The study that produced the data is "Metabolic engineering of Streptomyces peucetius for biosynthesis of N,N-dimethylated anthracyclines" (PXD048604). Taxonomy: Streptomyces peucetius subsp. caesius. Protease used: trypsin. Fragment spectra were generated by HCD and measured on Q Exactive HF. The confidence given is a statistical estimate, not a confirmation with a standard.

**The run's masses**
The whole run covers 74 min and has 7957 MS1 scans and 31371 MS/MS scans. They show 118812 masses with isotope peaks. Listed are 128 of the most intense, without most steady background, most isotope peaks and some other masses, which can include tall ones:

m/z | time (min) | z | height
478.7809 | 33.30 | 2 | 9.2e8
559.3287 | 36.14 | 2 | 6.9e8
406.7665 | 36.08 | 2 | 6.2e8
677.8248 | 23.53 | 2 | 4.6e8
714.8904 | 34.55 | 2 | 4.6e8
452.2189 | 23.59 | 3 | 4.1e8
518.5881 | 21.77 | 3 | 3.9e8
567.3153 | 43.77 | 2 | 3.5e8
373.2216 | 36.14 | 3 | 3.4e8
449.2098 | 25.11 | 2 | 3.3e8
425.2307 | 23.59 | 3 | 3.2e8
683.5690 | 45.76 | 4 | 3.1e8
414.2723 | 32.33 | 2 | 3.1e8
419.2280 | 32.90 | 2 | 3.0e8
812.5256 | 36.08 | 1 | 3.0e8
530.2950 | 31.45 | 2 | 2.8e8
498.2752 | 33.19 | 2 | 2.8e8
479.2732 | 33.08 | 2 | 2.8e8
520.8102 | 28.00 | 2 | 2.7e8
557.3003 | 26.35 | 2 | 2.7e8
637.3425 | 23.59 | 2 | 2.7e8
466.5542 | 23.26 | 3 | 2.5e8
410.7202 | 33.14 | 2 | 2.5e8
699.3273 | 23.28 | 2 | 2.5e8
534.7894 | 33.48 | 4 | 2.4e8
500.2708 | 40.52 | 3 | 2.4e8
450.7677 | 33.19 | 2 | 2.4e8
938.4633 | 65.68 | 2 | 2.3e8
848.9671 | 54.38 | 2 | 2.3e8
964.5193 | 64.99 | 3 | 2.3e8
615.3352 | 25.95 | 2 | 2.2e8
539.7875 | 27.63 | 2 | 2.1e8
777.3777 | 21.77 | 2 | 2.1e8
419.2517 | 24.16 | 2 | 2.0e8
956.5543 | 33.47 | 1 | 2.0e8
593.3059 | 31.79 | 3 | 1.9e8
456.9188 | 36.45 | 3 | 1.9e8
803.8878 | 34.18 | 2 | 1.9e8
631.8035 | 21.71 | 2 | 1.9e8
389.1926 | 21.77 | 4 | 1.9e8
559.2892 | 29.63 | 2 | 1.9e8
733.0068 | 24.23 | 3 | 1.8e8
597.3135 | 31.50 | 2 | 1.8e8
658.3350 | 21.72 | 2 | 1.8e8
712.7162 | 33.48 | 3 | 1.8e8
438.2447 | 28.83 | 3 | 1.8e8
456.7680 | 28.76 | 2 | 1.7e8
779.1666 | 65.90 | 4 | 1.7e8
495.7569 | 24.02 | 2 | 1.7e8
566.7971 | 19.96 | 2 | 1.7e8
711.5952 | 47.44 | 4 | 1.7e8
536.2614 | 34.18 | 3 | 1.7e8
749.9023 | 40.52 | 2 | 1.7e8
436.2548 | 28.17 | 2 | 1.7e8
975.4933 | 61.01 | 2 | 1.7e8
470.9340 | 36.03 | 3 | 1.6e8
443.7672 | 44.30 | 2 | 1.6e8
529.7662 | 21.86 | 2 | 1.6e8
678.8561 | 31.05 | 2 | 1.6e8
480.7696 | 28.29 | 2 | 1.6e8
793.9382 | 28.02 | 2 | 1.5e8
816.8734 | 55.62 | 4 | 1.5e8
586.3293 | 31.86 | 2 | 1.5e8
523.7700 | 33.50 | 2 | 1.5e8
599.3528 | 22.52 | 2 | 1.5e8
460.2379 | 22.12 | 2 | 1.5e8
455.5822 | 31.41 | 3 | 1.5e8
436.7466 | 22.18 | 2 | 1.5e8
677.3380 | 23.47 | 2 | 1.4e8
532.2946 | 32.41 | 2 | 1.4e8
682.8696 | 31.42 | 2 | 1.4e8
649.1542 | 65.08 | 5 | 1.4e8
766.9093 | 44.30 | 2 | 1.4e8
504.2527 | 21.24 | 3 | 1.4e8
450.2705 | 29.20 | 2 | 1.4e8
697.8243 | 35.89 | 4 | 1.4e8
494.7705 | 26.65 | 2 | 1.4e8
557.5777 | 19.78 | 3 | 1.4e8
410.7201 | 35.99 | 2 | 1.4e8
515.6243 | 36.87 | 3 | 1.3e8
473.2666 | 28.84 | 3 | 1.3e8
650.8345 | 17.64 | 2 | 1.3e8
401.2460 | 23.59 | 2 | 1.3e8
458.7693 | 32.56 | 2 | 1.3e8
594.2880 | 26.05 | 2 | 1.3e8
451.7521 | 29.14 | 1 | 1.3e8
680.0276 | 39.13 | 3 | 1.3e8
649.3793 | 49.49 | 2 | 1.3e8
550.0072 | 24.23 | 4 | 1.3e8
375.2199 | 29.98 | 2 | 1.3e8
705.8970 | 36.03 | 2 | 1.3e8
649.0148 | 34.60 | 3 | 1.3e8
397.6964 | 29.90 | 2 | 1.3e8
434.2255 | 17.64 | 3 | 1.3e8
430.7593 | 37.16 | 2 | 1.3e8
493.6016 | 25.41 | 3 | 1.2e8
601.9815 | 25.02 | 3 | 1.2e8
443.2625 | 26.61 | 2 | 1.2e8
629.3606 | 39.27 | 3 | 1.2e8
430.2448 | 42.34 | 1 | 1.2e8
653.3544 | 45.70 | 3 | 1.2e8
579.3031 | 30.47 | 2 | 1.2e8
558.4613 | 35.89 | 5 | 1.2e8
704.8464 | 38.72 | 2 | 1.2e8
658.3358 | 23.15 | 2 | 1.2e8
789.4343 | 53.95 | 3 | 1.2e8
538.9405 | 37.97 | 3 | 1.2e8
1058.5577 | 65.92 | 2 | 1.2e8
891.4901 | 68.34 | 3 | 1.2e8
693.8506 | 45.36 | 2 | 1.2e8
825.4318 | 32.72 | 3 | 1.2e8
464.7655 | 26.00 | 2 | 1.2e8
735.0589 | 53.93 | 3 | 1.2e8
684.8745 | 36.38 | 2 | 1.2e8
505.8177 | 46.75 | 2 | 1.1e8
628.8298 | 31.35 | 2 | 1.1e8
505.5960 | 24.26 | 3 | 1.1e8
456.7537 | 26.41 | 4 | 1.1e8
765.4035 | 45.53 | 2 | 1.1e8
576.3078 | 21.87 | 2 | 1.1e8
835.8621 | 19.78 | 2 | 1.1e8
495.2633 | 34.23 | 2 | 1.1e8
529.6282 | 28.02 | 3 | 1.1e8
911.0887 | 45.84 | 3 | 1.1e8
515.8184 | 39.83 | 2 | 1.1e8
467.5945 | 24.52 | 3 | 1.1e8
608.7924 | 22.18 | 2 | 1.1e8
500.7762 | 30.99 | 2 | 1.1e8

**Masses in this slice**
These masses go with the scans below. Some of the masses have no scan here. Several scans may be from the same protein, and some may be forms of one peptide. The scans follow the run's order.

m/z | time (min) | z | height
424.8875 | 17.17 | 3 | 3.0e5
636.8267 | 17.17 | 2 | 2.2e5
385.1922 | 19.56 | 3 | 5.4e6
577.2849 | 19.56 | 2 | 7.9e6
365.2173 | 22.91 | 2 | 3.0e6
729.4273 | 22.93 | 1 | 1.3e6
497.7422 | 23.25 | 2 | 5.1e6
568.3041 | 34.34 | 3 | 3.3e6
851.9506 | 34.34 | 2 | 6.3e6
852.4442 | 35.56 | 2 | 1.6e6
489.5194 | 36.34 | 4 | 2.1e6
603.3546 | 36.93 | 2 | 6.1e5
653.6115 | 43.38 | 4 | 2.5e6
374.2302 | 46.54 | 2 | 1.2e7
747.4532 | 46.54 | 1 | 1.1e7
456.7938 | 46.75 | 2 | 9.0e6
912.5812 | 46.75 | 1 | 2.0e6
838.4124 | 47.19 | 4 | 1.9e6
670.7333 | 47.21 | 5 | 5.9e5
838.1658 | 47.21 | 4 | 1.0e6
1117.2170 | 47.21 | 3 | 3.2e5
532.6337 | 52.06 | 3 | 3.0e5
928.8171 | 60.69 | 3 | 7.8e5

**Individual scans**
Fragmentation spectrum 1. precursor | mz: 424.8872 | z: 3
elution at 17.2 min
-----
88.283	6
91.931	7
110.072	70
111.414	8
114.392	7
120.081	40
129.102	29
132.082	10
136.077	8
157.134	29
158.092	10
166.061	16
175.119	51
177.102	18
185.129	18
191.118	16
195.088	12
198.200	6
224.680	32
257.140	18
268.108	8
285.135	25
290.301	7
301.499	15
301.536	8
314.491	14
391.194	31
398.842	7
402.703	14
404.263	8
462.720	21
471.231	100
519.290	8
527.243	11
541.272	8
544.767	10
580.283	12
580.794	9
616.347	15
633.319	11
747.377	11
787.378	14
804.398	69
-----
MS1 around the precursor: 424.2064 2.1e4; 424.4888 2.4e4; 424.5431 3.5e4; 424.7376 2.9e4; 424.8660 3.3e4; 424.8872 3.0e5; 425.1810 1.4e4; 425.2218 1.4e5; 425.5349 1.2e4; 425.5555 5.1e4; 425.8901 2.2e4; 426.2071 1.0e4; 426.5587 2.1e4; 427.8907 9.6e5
Candidates: {"IAFHGNNKSER": "very high"}
Explained peaks:
ion	m/z
y1 +R	175.119
y3 +SE	391.194
y4 +K	519.290
y6 +NN	747.377
y7 +G	804.398
y7 2+	402.703
y8 2+ +H	471.231
y8 3+	314.491
y9 2+ +F	544.767
y10 2+ +A	580.283
b2 +IA	185.129
y1-NH3	158.092
y7-NH3	787.378
y8-NH3 2+	462.720
a2	157.134
internal HG	195.088
internal FH-CO	257.140
internal FH	285.135
immonium H	110.072
immonium F	120.081

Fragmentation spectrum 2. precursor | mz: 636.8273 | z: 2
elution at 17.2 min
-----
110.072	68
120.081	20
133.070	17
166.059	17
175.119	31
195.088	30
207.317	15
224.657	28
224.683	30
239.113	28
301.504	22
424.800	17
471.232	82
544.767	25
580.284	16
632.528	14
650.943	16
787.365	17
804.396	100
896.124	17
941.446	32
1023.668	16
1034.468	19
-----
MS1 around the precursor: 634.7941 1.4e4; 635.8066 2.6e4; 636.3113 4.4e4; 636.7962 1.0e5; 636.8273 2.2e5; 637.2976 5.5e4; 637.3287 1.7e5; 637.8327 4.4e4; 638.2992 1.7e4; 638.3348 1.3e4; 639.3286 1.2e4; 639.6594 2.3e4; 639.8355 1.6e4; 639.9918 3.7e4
Same neutral mass as scan 1, in a different charge state and at about the same time. Shared peaks include scan 1's y1, y7, y8 2+, y9 2+ and y10 2+.
Candidates: {"IAFHGNNKSER": "very high"}
Explained peaks:
ion	m/z
y1 +R	175.119
y7	804.396
y8 +H	941.446
y8 2+	471.232
y9 2+ +F	544.767
y10 2+ +A	580.284
y7-NH3	787.365
internal HG	195.088
immonium H	110.072
immonium F	120.081

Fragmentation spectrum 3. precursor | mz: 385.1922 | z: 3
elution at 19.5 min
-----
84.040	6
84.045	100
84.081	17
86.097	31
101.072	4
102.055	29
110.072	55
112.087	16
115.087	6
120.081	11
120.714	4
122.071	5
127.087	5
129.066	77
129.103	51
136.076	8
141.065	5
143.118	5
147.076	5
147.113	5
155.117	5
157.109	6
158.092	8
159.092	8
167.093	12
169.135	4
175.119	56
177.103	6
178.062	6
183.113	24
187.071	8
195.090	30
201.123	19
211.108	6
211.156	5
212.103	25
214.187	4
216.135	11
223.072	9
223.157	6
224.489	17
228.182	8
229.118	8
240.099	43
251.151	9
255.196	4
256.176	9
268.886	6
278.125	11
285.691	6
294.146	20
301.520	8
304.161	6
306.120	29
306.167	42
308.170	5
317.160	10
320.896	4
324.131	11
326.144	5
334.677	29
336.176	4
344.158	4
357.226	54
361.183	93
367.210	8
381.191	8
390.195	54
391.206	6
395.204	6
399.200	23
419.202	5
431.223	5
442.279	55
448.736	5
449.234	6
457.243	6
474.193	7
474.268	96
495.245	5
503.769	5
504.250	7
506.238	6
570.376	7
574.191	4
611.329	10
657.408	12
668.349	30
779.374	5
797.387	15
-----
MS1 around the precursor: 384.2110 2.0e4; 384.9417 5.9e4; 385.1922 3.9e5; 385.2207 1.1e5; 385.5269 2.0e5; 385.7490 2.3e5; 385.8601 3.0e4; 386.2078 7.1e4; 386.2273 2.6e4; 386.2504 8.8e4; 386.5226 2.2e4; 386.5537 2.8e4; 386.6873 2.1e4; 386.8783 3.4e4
Candidates: {"EQVEGHLGER": "very high"}
Explained peaks:
ion	m/z
y1 +R	175.119
y2 +E	304.161
y3 +G	361.183
y4 +L	474.268
y5 +H	611.329
y5 2+	306.167
y6 +G	668.349
y6 2+	334.677
y7 +E	797.387
y7 2+	399.200
y8 2+ +V	448.736
y1-H2O	157.109
y1-NH3	158.092
y3-NH3	344.158
y4-NH3	457.243
y7-H2O	779.374
y7-H2O 2+	390.195
y9-NH3 2+	504.250
b2-H2O	240.099
a1	102.055
internal GH-CO	167.093
internal EG	187.071
internal GH	195.090
internal VE-CO	201.123
internal VE-H2O	211.108
internal HL-CO	223.157
internal VE	229.118
internal HL	251.151
internal EGH-H2O	306.120
internal GHL	308.170
internal EGH	324.131
immonium E-H2O	84.045
immonium L/I	86.097
immonium Q	101.072
immonium H	110.072
immonium R-NH3	112.087

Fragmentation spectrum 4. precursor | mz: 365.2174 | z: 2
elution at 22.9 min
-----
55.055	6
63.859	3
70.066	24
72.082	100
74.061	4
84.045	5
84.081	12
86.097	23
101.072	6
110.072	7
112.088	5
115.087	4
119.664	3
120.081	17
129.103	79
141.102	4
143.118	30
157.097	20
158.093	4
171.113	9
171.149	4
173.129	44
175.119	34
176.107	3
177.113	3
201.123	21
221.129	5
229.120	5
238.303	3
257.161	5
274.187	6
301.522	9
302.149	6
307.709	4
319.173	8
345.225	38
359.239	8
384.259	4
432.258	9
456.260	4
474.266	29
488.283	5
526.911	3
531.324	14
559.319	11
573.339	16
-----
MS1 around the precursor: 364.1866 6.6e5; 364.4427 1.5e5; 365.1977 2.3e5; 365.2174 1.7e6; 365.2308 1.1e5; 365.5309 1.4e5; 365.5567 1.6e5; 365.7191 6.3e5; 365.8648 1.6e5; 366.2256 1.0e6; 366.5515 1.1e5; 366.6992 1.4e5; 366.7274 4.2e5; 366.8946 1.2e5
Candidates: {"GVVEAVR": "high"}
Explained peaks:
ion	m/z
y1 +R	175.119
y2 +V	274.187
y3 +A	345.225
y4 +E	474.266
y5 +V	573.339
b2 +GV	157.097
y1-NH3	158.093
y2-NH3	257.161
y4-H2O	456.260
a2	129.103
internal AV-CO	143.118
internal AV	171.113
internal VE-CO	201.123
internal VE	229.120
immonium V	72.082
immonium E-H2O	84.045
immonium R-NH3	112.088

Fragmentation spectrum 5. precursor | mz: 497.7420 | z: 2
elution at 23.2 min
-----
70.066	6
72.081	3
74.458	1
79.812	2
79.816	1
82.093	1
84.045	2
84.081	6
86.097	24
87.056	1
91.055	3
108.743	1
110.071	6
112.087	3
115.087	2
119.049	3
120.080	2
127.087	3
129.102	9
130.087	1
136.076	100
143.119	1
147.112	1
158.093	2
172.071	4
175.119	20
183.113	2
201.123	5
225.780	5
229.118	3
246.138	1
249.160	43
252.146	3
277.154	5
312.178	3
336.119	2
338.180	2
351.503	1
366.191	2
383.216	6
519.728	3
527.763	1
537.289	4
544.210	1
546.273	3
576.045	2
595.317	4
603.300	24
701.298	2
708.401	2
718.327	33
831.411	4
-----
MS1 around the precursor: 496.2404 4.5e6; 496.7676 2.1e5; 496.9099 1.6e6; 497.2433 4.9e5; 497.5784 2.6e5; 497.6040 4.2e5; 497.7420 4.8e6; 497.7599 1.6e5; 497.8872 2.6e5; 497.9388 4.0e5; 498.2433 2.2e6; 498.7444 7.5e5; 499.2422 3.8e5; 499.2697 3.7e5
Candidates: {"YLDGYAHR": "very high"}
Explained peaks:
ion	m/z
y1 +R	175.119
y2 +H	312.178
y3 +A	383.216
y4 +Y	546.273
y5 +G	603.300
y6 +D	718.327
y7 +L	831.411
b2 +YL	277.154
y1-NH3	158.093
y3-NH3	366.191
y6-NH3	701.298
a2	249.160
internal LD-CO	201.123
internal LD	229.118
internal DGY	336.119
immonium L/I	86.097
immonium H	110.071
immonium R-NH3	112.087
immonium Y	136.076

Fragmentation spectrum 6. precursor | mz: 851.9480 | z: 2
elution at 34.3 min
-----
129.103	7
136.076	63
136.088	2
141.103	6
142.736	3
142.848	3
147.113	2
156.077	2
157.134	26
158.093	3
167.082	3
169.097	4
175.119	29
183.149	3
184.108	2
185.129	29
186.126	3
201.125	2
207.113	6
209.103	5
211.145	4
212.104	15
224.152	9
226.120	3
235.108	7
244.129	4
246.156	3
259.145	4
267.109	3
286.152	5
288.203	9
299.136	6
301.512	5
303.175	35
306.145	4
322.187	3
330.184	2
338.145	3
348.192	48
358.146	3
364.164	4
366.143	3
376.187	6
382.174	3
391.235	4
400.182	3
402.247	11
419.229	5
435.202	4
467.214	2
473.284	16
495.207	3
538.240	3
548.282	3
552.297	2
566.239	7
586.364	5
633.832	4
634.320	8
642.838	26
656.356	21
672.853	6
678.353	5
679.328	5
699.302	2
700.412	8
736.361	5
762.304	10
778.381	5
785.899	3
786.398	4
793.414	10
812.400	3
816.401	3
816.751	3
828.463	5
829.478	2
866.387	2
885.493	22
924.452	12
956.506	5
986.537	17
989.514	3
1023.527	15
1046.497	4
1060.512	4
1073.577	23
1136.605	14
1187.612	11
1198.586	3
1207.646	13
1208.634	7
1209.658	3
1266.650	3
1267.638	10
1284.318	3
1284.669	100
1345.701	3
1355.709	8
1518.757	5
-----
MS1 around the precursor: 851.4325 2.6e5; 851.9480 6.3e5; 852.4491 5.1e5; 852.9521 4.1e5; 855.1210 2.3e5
Candidates: {"AIYAPNSTGQNLAVQR": "very high"}
Explained peaks:
ion	m/z
y1 +R	175.119
y2 +Q	303.175
y3 +V	402.247
y4 +A	473.284
y5 +L	586.364
y6 +N	700.412
y7 +Q	828.463
y8 +G	885.493
y9 +T	986.537
y10 +S	1073.577
y11 +N	1187.612
y12 +P	1284.669
y12 2+	642.838
y13 +A	1355.709
y13 2+	678.353
y14 +Y	1518.757
b2 +AI	185.129
b3 +Y	348.192
b4 +A	419.229
y1-NH3	158.093
y2-NH3	286.152
y12-H2O	1266.650
y12-NH3	1267.638
y12-H2O 2+	633.832
y12-NH3 2+	634.320
b3-H2O	330.184
a2	157.134
a4	391.235
internal AP-CO	141.103
internal AP	169.097
internal PN-CO	184.108
internal YA-CO	207.113
internal PN	212.104
internal YA	235.108
internal PNS	299.136
internal PNST	400.182
immonium Y	136.076

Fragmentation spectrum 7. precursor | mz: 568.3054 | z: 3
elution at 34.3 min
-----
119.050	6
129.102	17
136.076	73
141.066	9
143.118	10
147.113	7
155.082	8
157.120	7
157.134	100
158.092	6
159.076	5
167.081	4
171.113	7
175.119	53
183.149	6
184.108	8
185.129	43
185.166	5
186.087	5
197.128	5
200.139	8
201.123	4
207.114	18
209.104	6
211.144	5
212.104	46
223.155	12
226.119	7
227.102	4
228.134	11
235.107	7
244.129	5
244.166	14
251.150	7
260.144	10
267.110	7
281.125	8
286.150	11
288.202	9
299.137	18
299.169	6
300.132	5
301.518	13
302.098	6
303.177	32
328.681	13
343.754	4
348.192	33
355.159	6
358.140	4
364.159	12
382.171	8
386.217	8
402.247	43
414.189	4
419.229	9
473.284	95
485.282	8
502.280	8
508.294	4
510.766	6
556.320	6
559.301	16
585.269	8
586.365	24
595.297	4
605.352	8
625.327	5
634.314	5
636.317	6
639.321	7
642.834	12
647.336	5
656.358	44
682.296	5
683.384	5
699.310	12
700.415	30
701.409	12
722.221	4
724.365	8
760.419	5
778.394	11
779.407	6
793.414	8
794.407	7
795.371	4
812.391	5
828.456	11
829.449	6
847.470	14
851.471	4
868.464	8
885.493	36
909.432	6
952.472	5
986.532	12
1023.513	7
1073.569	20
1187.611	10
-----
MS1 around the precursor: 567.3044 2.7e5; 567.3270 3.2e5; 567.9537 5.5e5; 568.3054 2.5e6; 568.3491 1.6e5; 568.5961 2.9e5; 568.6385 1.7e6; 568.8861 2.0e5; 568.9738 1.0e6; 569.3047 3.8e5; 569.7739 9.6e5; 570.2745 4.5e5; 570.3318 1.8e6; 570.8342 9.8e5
Same neutral mass as scan 6, at another charge and at about the same time. Shared peaks include that scan's y5, y6, y7, y8, y9, y10, y11 and y12 2+.
Candidates: {"AIYAPNSTGQNLAVQR": "high"}
Explained peaks:
ion	m/z
y1 +R	175.119
y2 +Q	303.177
y3 +V	402.247
y4 +A	473.284
y5 +L	586.365
y6 +N	700.415
y7 +Q	828.456
y8 +G	885.493
y9 +T	986.532
y10 +S	1073.569
y11 +N	1187.611
y12 2+ +P	642.834
b2 +AI	185.129
b3 +Y	348.192
b4 +A	419.229
y1-NH3	158.092
y2-NH3	286.150
y6-NH3	683.384
y8-NH3	868.464
y12-NH3 2+	634.314
a2	157.134
internal TG-H2O	141.066
internal AV-CO	143.118
internal TG	159.076
internal AV	171.113
internal PN-CO	184.108
internal GQ	186.087
internal NL-CO	200.139
internal YA-CO	207.114
internal PN	212.104
internal NL	228.134
internal YA	235.107
internal PNS-H2O	281.125
internal PNS	299.137
internal NLA	299.169
internal GQN	300.132
immonium Y	136.076
Likely also present: MPEHAIVMHPGPMVR, 3+, precursor 567.95. Ions: b3 358.140, y4 502.280, y5 559.301, y6 656.358, b7 778.394, y7 793.414, b8 909.432

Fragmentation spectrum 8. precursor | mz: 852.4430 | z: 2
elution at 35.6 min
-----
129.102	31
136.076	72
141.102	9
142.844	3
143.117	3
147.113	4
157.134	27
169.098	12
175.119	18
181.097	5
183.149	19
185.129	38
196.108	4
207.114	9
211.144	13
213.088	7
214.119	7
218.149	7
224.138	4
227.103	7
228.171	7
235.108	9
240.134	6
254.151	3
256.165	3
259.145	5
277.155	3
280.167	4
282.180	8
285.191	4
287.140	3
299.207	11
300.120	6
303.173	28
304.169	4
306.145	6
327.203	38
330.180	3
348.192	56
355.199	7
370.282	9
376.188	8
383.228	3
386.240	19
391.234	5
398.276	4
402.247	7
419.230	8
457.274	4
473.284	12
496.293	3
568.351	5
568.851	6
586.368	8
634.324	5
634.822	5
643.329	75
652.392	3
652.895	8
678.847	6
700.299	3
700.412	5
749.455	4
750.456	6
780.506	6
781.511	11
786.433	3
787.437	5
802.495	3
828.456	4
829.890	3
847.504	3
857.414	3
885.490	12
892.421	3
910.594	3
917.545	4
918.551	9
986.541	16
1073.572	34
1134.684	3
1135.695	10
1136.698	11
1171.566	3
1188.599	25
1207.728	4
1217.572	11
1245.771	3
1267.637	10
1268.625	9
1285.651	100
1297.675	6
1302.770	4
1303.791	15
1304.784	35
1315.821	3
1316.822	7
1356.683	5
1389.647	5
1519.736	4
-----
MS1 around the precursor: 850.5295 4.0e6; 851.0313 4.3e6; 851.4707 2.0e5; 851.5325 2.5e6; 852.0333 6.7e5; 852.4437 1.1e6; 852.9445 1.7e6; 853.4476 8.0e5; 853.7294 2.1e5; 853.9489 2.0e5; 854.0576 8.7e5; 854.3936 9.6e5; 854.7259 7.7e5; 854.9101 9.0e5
Compared with scan 7, the neutral mass is about 0.98 Da heavier. Recurring here: that scan's y1, y3, y4, y5, y6, y8, y9 and y10. Moved by the same mass, divided by the ion's charge: scan 7's y11 to 1188.599, y12 2+ to 643.329.
Candidates: {"AIYAPN(deam)STGQNLAVQR": "very high"}
Explained peaks:
ion	m/z
y1 +R	175.119
y3 +VQ	402.247
y4 +A	473.284
y5 +L	586.368
y6 +N	700.412
y8 +GQ	885.490
y9 +T	986.541
y10 +S	1073.572
y11 +N(deam)	1188.599
y12 +P	1285.651
y12 2+	643.329
y13 +A	1356.683
y13 2+	678.847
b2 +AI	185.129
b3 +Y	348.192
b4 +A	419.230
y11-NH3	1171.566
y12-H2O	1267.637
y12-NH3	1268.625
y12-H2O 2+	634.324
y12-NH3 2+	634.822
b3-H2O	330.180
a2	157.134
a4	391.234
internal AP-CO	141.102
internal AP	169.098
internal YA-CO	207.114
internal PN(deam)	213.088
internal YA	235.108
internal IY	277.155
internal PN(deam)S	300.120
immonium Y	136.076

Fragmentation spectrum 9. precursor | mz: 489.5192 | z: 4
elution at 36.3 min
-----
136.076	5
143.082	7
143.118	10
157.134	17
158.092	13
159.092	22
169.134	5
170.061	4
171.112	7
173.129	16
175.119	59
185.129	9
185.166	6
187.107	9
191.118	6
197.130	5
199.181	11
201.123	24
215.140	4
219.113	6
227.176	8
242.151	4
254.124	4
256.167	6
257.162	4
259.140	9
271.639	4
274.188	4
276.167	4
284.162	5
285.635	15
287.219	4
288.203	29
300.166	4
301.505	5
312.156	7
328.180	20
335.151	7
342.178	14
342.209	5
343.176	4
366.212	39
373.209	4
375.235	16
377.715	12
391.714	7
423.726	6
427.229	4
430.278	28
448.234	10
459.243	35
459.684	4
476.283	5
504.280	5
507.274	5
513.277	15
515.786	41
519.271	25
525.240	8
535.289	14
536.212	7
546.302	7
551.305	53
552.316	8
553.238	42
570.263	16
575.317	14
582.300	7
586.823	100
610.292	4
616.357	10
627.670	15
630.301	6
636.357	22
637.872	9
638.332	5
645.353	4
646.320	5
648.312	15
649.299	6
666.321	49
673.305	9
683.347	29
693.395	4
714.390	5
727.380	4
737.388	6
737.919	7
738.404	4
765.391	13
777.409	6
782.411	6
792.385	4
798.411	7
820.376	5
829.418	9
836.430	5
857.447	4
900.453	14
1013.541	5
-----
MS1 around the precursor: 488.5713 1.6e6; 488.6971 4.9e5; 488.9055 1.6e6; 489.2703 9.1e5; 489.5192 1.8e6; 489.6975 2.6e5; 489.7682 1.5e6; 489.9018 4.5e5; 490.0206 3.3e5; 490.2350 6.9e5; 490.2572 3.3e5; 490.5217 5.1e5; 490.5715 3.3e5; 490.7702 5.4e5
Candidates: no reliable match

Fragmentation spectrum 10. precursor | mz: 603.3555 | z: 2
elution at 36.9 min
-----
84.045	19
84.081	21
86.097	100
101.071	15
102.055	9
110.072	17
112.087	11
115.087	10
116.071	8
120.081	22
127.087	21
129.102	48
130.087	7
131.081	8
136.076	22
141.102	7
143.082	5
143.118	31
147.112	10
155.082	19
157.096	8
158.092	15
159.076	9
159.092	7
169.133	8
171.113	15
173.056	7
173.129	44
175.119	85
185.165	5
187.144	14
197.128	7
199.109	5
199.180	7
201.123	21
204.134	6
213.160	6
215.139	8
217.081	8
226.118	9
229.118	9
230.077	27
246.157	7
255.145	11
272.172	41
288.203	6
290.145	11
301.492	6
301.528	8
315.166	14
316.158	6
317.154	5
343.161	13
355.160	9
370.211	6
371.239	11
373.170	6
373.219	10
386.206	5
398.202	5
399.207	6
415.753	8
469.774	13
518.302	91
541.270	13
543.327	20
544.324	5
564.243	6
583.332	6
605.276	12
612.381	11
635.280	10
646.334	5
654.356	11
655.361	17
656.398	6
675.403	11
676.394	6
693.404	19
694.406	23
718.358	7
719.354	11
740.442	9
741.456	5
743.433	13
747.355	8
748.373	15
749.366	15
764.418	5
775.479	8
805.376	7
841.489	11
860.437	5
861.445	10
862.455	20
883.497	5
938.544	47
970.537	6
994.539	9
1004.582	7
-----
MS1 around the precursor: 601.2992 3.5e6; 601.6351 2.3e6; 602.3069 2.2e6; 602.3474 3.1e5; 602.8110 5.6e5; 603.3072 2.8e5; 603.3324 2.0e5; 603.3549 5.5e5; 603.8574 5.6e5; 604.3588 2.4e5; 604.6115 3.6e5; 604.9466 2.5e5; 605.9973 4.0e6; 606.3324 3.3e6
Candidates: {"LGPPTQQIVPR": "very high"}
Explained peaks:
ion	m/z
y1 +R	175.119
y2 +P	272.172
y3 +V	371.239
y5 +QI	612.381
y6 +Q	740.442
y7 +T	841.489
y8 +P	938.544
y8 2+	469.774
y9 2+ +P	518.302
b2 +LG	171.113
y1-NH3	158.092
y2-NH3	255.145
a2	143.118
internal QQI	370.211
immonium Q-NH3	84.045
immonium L/I	86.097
immonium Q	101.071
immonium R-NH3	112.087

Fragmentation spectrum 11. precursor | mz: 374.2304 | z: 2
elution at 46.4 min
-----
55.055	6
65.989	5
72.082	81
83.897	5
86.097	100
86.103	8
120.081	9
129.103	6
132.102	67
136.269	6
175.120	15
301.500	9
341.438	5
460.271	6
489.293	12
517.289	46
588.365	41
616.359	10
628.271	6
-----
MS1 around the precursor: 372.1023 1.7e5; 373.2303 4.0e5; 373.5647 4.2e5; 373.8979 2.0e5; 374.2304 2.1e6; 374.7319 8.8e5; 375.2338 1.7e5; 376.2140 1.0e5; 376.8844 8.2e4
Candidates: {"RVGFGVL": "high"}
Explained peaks:
ion	m/z
y1 +L	132.102
b4	460.271
b5 +G	517.289
b6 +V	616.359
a5	489.293
a6	588.365
immonium V	72.082
immonium L/I	86.097
immonium F	120.081

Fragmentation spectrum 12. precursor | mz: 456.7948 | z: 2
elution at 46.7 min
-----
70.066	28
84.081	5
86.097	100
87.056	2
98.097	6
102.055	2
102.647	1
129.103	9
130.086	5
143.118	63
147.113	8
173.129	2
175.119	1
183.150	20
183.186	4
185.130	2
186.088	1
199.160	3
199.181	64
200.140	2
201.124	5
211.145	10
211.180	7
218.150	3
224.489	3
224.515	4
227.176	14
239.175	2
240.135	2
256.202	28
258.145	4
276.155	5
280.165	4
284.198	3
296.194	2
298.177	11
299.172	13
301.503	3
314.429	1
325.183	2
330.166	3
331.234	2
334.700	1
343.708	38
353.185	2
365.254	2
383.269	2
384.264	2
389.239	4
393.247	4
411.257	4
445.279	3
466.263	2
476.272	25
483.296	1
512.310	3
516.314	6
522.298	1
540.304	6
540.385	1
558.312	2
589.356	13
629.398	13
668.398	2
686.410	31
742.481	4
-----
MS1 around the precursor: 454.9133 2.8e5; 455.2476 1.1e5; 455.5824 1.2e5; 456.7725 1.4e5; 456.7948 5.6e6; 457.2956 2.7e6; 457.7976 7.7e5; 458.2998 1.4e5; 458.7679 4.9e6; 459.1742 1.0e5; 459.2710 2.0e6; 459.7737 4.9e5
Candidates: {"LLPLSLEK": "very high"}
Explained peaks:
ion	m/z
y1 +K	147.113
y2 +E	276.155
y3 +L	389.239
y4 +S	476.272
y5 +L	589.356
y6 +P	686.410
y6 2+	343.708
b2 +LL	227.176
y1-H2O	129.103
y1-NH3	130.086
y2-H2O	258.145
y6-H2O	668.398
y6-H2O 2+	334.700
a2	199.181
internal LS-CO	173.129
internal LP-CO	183.150
internal LS	201.124
internal LP	211.145
internal PLS-H2O	280.165
internal PLS	298.177
internal SLE	330.166
internal PLSLE	540.304
immonium P	70.066
immonium K-NH3	84.081
immonium L/I	86.097
immonium E	102.055

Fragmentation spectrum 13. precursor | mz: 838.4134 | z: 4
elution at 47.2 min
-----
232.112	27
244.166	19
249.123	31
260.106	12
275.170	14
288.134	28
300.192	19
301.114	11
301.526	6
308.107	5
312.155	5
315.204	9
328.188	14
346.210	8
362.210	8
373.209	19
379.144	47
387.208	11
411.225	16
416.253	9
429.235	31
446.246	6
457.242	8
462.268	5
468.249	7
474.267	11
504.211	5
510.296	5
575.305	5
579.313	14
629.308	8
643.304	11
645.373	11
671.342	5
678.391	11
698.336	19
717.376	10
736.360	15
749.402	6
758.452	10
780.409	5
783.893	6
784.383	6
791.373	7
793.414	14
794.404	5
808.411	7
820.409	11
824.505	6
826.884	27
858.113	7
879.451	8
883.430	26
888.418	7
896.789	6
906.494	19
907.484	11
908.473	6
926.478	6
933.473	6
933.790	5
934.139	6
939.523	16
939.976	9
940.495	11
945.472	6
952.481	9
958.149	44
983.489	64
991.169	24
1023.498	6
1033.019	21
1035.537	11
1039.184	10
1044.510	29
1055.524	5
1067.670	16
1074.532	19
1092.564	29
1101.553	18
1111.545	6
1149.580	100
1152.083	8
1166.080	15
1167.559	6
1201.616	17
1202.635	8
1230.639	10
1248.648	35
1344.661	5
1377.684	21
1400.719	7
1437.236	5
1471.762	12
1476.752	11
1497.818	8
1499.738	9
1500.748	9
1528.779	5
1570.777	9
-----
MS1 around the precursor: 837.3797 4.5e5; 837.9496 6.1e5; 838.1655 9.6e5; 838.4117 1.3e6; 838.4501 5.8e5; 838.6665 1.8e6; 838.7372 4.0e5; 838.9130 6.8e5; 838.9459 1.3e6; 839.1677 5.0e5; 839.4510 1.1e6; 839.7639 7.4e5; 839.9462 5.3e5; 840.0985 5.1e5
Candidates: {"AFC(cam)VGQDLKEHVSLLAADRESGSGQTMSTVR as its M+1 isotope": "very high"}
Explained peaks:
ion	m/z
y4	462.268
y8	879.451
y10 +GS	1023.498
y13 2+ +RES	698.336
y15 2+ +AD	791.373
y16 2+ +A	826.884
y17 2+ +L	883.430
y18 2+ +L	939.976
y19 2+ +S	983.489
y20 2+ +V	1033.019
y21 2+ +H	1101.553
y22 2+ +E	1166.080
y23 3+ +K	820.409
y24 3+ +L	858.113
y27 3+ +GQD	958.149
y28 3+ +V	991.169
y29 3+ +C(cam)	1044.510
b3 +AFC(cam)	379.144
b11 2+	643.304
b13 2+ +VS	736.360
y5-H2O	575.305
y21-H2O 2+	1092.564
b14-H2O 2+	783.893
b14-NH3 2+	784.383
b20-H2O 2+	1111.545
internal VSL	300.192
internal GQD	301.114

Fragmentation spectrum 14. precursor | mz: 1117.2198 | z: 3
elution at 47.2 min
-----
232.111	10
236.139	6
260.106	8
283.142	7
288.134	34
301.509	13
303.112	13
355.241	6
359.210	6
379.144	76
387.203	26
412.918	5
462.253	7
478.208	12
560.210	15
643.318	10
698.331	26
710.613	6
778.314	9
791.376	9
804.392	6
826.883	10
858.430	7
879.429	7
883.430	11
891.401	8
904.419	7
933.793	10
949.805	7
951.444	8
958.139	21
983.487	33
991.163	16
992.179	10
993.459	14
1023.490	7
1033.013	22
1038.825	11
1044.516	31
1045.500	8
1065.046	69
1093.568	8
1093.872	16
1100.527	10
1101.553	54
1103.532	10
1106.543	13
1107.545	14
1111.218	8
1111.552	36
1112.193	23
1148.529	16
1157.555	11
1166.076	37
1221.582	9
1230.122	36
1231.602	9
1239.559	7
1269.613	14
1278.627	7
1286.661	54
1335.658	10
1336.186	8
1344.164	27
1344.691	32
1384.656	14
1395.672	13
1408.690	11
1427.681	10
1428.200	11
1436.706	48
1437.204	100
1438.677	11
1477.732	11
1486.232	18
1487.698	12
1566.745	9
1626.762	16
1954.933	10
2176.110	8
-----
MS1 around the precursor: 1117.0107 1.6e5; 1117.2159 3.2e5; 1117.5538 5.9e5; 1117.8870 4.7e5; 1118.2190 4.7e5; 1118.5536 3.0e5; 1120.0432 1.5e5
Candidates: {"AFC(cam)VGQDLKEHVSLLAADRESGSGQTMSTVR": "very high"}
Explained peaks:
ion	m/z
y8	879.429
y10 +GS	1023.490
y12 +ES	1239.559
y13 +R	1395.672
y13 2+	698.331
y15 2+ +AD	791.376
y16 2+ +A	826.883
y17 2+ +L	883.430
y19 2+ +SL	983.487
y20 2+ +V	1033.013
y21 2+ +H	1101.553
y22 2+ +E	1166.076
y23 2+ +K	1230.122
y24 2+ +L	1286.661
y25 2+ +D	1344.164
y27 2+ +GQ	1436.706
y28 2+ +V	1486.232
y28 3+	991.163
b3 +AFC(cam)	379.144
b4 +V	478.208
b7 +GQD	778.314
b8 +L	891.401
b10 +KE	1148.529
b12 +HV	1384.656
b18	1954.933
y7-H2O	804.392
y22-NH3 2+	1157.555
y23-NH3 2+	1221.582
y25-NH3 2+	1335.658
y27-H2O 2+	1427.681
y27-NH3 2+	1428.200
y28-NH3 2+	1477.732
b14-H2O	1566.745
p-H2O 3+	1111.218
p-NH3 3+	1111.552
internal C(cam)V-CO	232.111
internal C(cam)V	260.106
y27 2+ M+1	1437.204

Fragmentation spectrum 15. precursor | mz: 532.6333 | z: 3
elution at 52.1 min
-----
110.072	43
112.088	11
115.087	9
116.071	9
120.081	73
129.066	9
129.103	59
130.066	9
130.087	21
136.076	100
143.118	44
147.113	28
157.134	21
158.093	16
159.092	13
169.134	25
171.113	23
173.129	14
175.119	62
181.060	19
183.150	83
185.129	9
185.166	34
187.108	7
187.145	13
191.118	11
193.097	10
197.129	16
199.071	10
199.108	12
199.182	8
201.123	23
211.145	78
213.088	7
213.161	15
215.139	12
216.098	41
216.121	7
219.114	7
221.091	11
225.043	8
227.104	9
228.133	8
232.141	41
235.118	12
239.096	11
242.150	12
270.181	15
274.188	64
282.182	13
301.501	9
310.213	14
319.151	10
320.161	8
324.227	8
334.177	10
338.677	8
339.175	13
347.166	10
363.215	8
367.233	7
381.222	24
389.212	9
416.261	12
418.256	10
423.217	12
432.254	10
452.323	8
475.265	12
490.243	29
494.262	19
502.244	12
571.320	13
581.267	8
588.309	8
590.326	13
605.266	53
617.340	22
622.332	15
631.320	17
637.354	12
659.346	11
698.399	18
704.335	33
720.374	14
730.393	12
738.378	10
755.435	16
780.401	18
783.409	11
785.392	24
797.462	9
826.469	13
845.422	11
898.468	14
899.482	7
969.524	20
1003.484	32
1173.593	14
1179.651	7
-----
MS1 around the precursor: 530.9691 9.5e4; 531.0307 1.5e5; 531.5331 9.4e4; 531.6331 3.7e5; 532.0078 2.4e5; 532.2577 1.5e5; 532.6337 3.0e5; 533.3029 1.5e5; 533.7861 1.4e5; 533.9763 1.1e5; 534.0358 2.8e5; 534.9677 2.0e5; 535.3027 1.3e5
Candidates: {"LPLVGIGTDVHAFEK": "very high"}
Explained peaks:
ion	m/z
y1 +K	147.113
y4 +AFE	494.262
y5 +H	631.320
y6 +V	730.393
y7 +D	845.422
y9 +GT	1003.484
y9 2+	502.244
y11 +GI	1173.593
b2 +LP	211.145
b3 +L	324.227
y1-H2O	129.103
y1-NH3	130.087
y2-NH3 2+	130.066
a2	183.150
internal GIG	228.133
internal LVG	270.181
internal PLV	310.213
internal PLVG	367.233
immonium H	110.072
immonium F	120.081

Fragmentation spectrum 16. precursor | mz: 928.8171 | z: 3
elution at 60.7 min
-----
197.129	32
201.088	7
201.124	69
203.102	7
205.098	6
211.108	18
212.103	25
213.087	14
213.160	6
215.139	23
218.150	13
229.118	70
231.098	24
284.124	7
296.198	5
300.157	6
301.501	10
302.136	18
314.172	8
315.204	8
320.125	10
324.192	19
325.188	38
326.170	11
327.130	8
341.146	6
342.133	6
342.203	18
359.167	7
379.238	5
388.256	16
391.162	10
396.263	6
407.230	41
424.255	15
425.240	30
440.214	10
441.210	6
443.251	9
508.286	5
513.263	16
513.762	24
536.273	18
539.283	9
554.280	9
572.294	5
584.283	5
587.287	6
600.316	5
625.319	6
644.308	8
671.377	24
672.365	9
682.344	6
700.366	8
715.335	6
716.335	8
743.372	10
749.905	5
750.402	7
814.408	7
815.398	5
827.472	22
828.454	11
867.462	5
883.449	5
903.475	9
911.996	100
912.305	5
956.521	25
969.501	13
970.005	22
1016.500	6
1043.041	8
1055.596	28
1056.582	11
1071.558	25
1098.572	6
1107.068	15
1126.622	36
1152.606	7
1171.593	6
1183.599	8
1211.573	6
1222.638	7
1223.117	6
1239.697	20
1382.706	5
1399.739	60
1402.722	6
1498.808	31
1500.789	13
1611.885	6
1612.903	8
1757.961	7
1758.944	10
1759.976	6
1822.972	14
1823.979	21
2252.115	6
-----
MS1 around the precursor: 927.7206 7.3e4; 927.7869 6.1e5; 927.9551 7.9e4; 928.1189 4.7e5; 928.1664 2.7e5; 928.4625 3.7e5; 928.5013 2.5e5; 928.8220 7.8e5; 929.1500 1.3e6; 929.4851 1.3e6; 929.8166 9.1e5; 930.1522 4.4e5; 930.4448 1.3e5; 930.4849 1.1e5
Candidates: {"EVLTEAGFDPNLVC(cam)LAVERPGEGIAK": "very high"}
Explained peaks:
ion	m/z
y2 +AK	218.150
y4 +GI	388.256
y7 +PGE	671.377
y8 +R	827.472
y9 +E	956.521
y10 +V	1055.596
y11 +A	1126.622
y12 +L	1239.697
y13 +C(cam)	1399.739
y13 2+	700.366
y14 +V	1498.808
y14 2+	749.905
y15 +L	1611.885
y17 +PN	1822.972
y17 2+	911.996
y18 2+ +D	969.501
y19 2+ +F	1043.041
y20 2+ +G	1071.558
y21 2+ +A	1107.068
y22 2+ +E	1171.593
b2 +EV	229.118
b3 +L	342.203
b4 +T	443.251
b5 +E	572.294
y13-NH3	1382.706
y17-NH3 2+	903.475
y21-NH3 2+	1098.572
b2-H2O	211.108
b3-H2O	324.192
b4-H2O	425.240
b5-H2O	554.280
b6-H2O	625.319
b7-H2O	682.344
a2	201.124
internal LT-H2O	197.129
internal EA	201.088
internal TE-CO	203.102
internal GF	205.098
internal PN	212.103
internal DP	213.087
internal VL	213.160
internal LT	215.139
internal TE	231.098
internal PGE	284.124
internal AVE	300.157
internal TEA	302.136
internal GFD	320.125
internal PNL	325.188
internal DPN	327.130
internal PGEG	341.146
internal AGFD	391.162
internal PNLV	424.255
internal DPNL	440.214
internal PNLVC(cam)	584.283
y14 2+ M+1	750.402
y18 2+ M+1	970.005
y17 M+1	1823.979

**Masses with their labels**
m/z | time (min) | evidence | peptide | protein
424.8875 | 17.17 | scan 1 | IAFHGNNKSER | -
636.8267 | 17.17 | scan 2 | IAFHGNNKSER | -
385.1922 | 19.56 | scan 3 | EQVEGHLGER | -
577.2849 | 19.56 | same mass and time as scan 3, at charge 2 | EQVEGHLGER | -
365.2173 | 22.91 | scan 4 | GVVEAVR | -
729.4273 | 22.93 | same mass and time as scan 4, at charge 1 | GVVEAVR | -
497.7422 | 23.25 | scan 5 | YLDGYAHR | -
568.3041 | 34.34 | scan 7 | AIYAPNSTGQNLAVQR | -
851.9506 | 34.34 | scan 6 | AIYAPNSTGQNLAVQR | -
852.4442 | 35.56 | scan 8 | AIYAPN(deam)STGQNLAVQR | -
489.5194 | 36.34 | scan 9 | not assigned | -
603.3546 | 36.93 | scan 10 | LGPPTQQIVPR | -
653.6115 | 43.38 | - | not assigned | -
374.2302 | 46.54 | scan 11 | RVGFGVL | -
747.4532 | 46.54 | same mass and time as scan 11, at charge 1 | RVGFGVL | -
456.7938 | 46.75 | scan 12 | LLPLSLEK | -
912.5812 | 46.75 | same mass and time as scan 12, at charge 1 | LLPLSLEK | -
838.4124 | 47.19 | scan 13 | AFC(cam)VGQDLKEHVSLLAADRESGSGQTMSTVR as its M+1 isotope | -
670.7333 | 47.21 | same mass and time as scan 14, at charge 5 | AFC(cam)VGQDLKEHVSLLAADRESGSGQTMSTVR | -
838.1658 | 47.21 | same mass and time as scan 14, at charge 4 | AFC(cam)VGQDLKEHVSLLAADRESGSGQTMSTVR | -
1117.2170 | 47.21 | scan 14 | AFC(cam)VGQDLKEHVSLLAADRESGSGQTMSTVR | -
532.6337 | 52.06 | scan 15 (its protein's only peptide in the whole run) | LPLVGIGTDVHAFEK | ispF (rests on one peptide)
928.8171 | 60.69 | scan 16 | EVLTEAGFDPNLVC(cam)LAVERPGEGIAK | -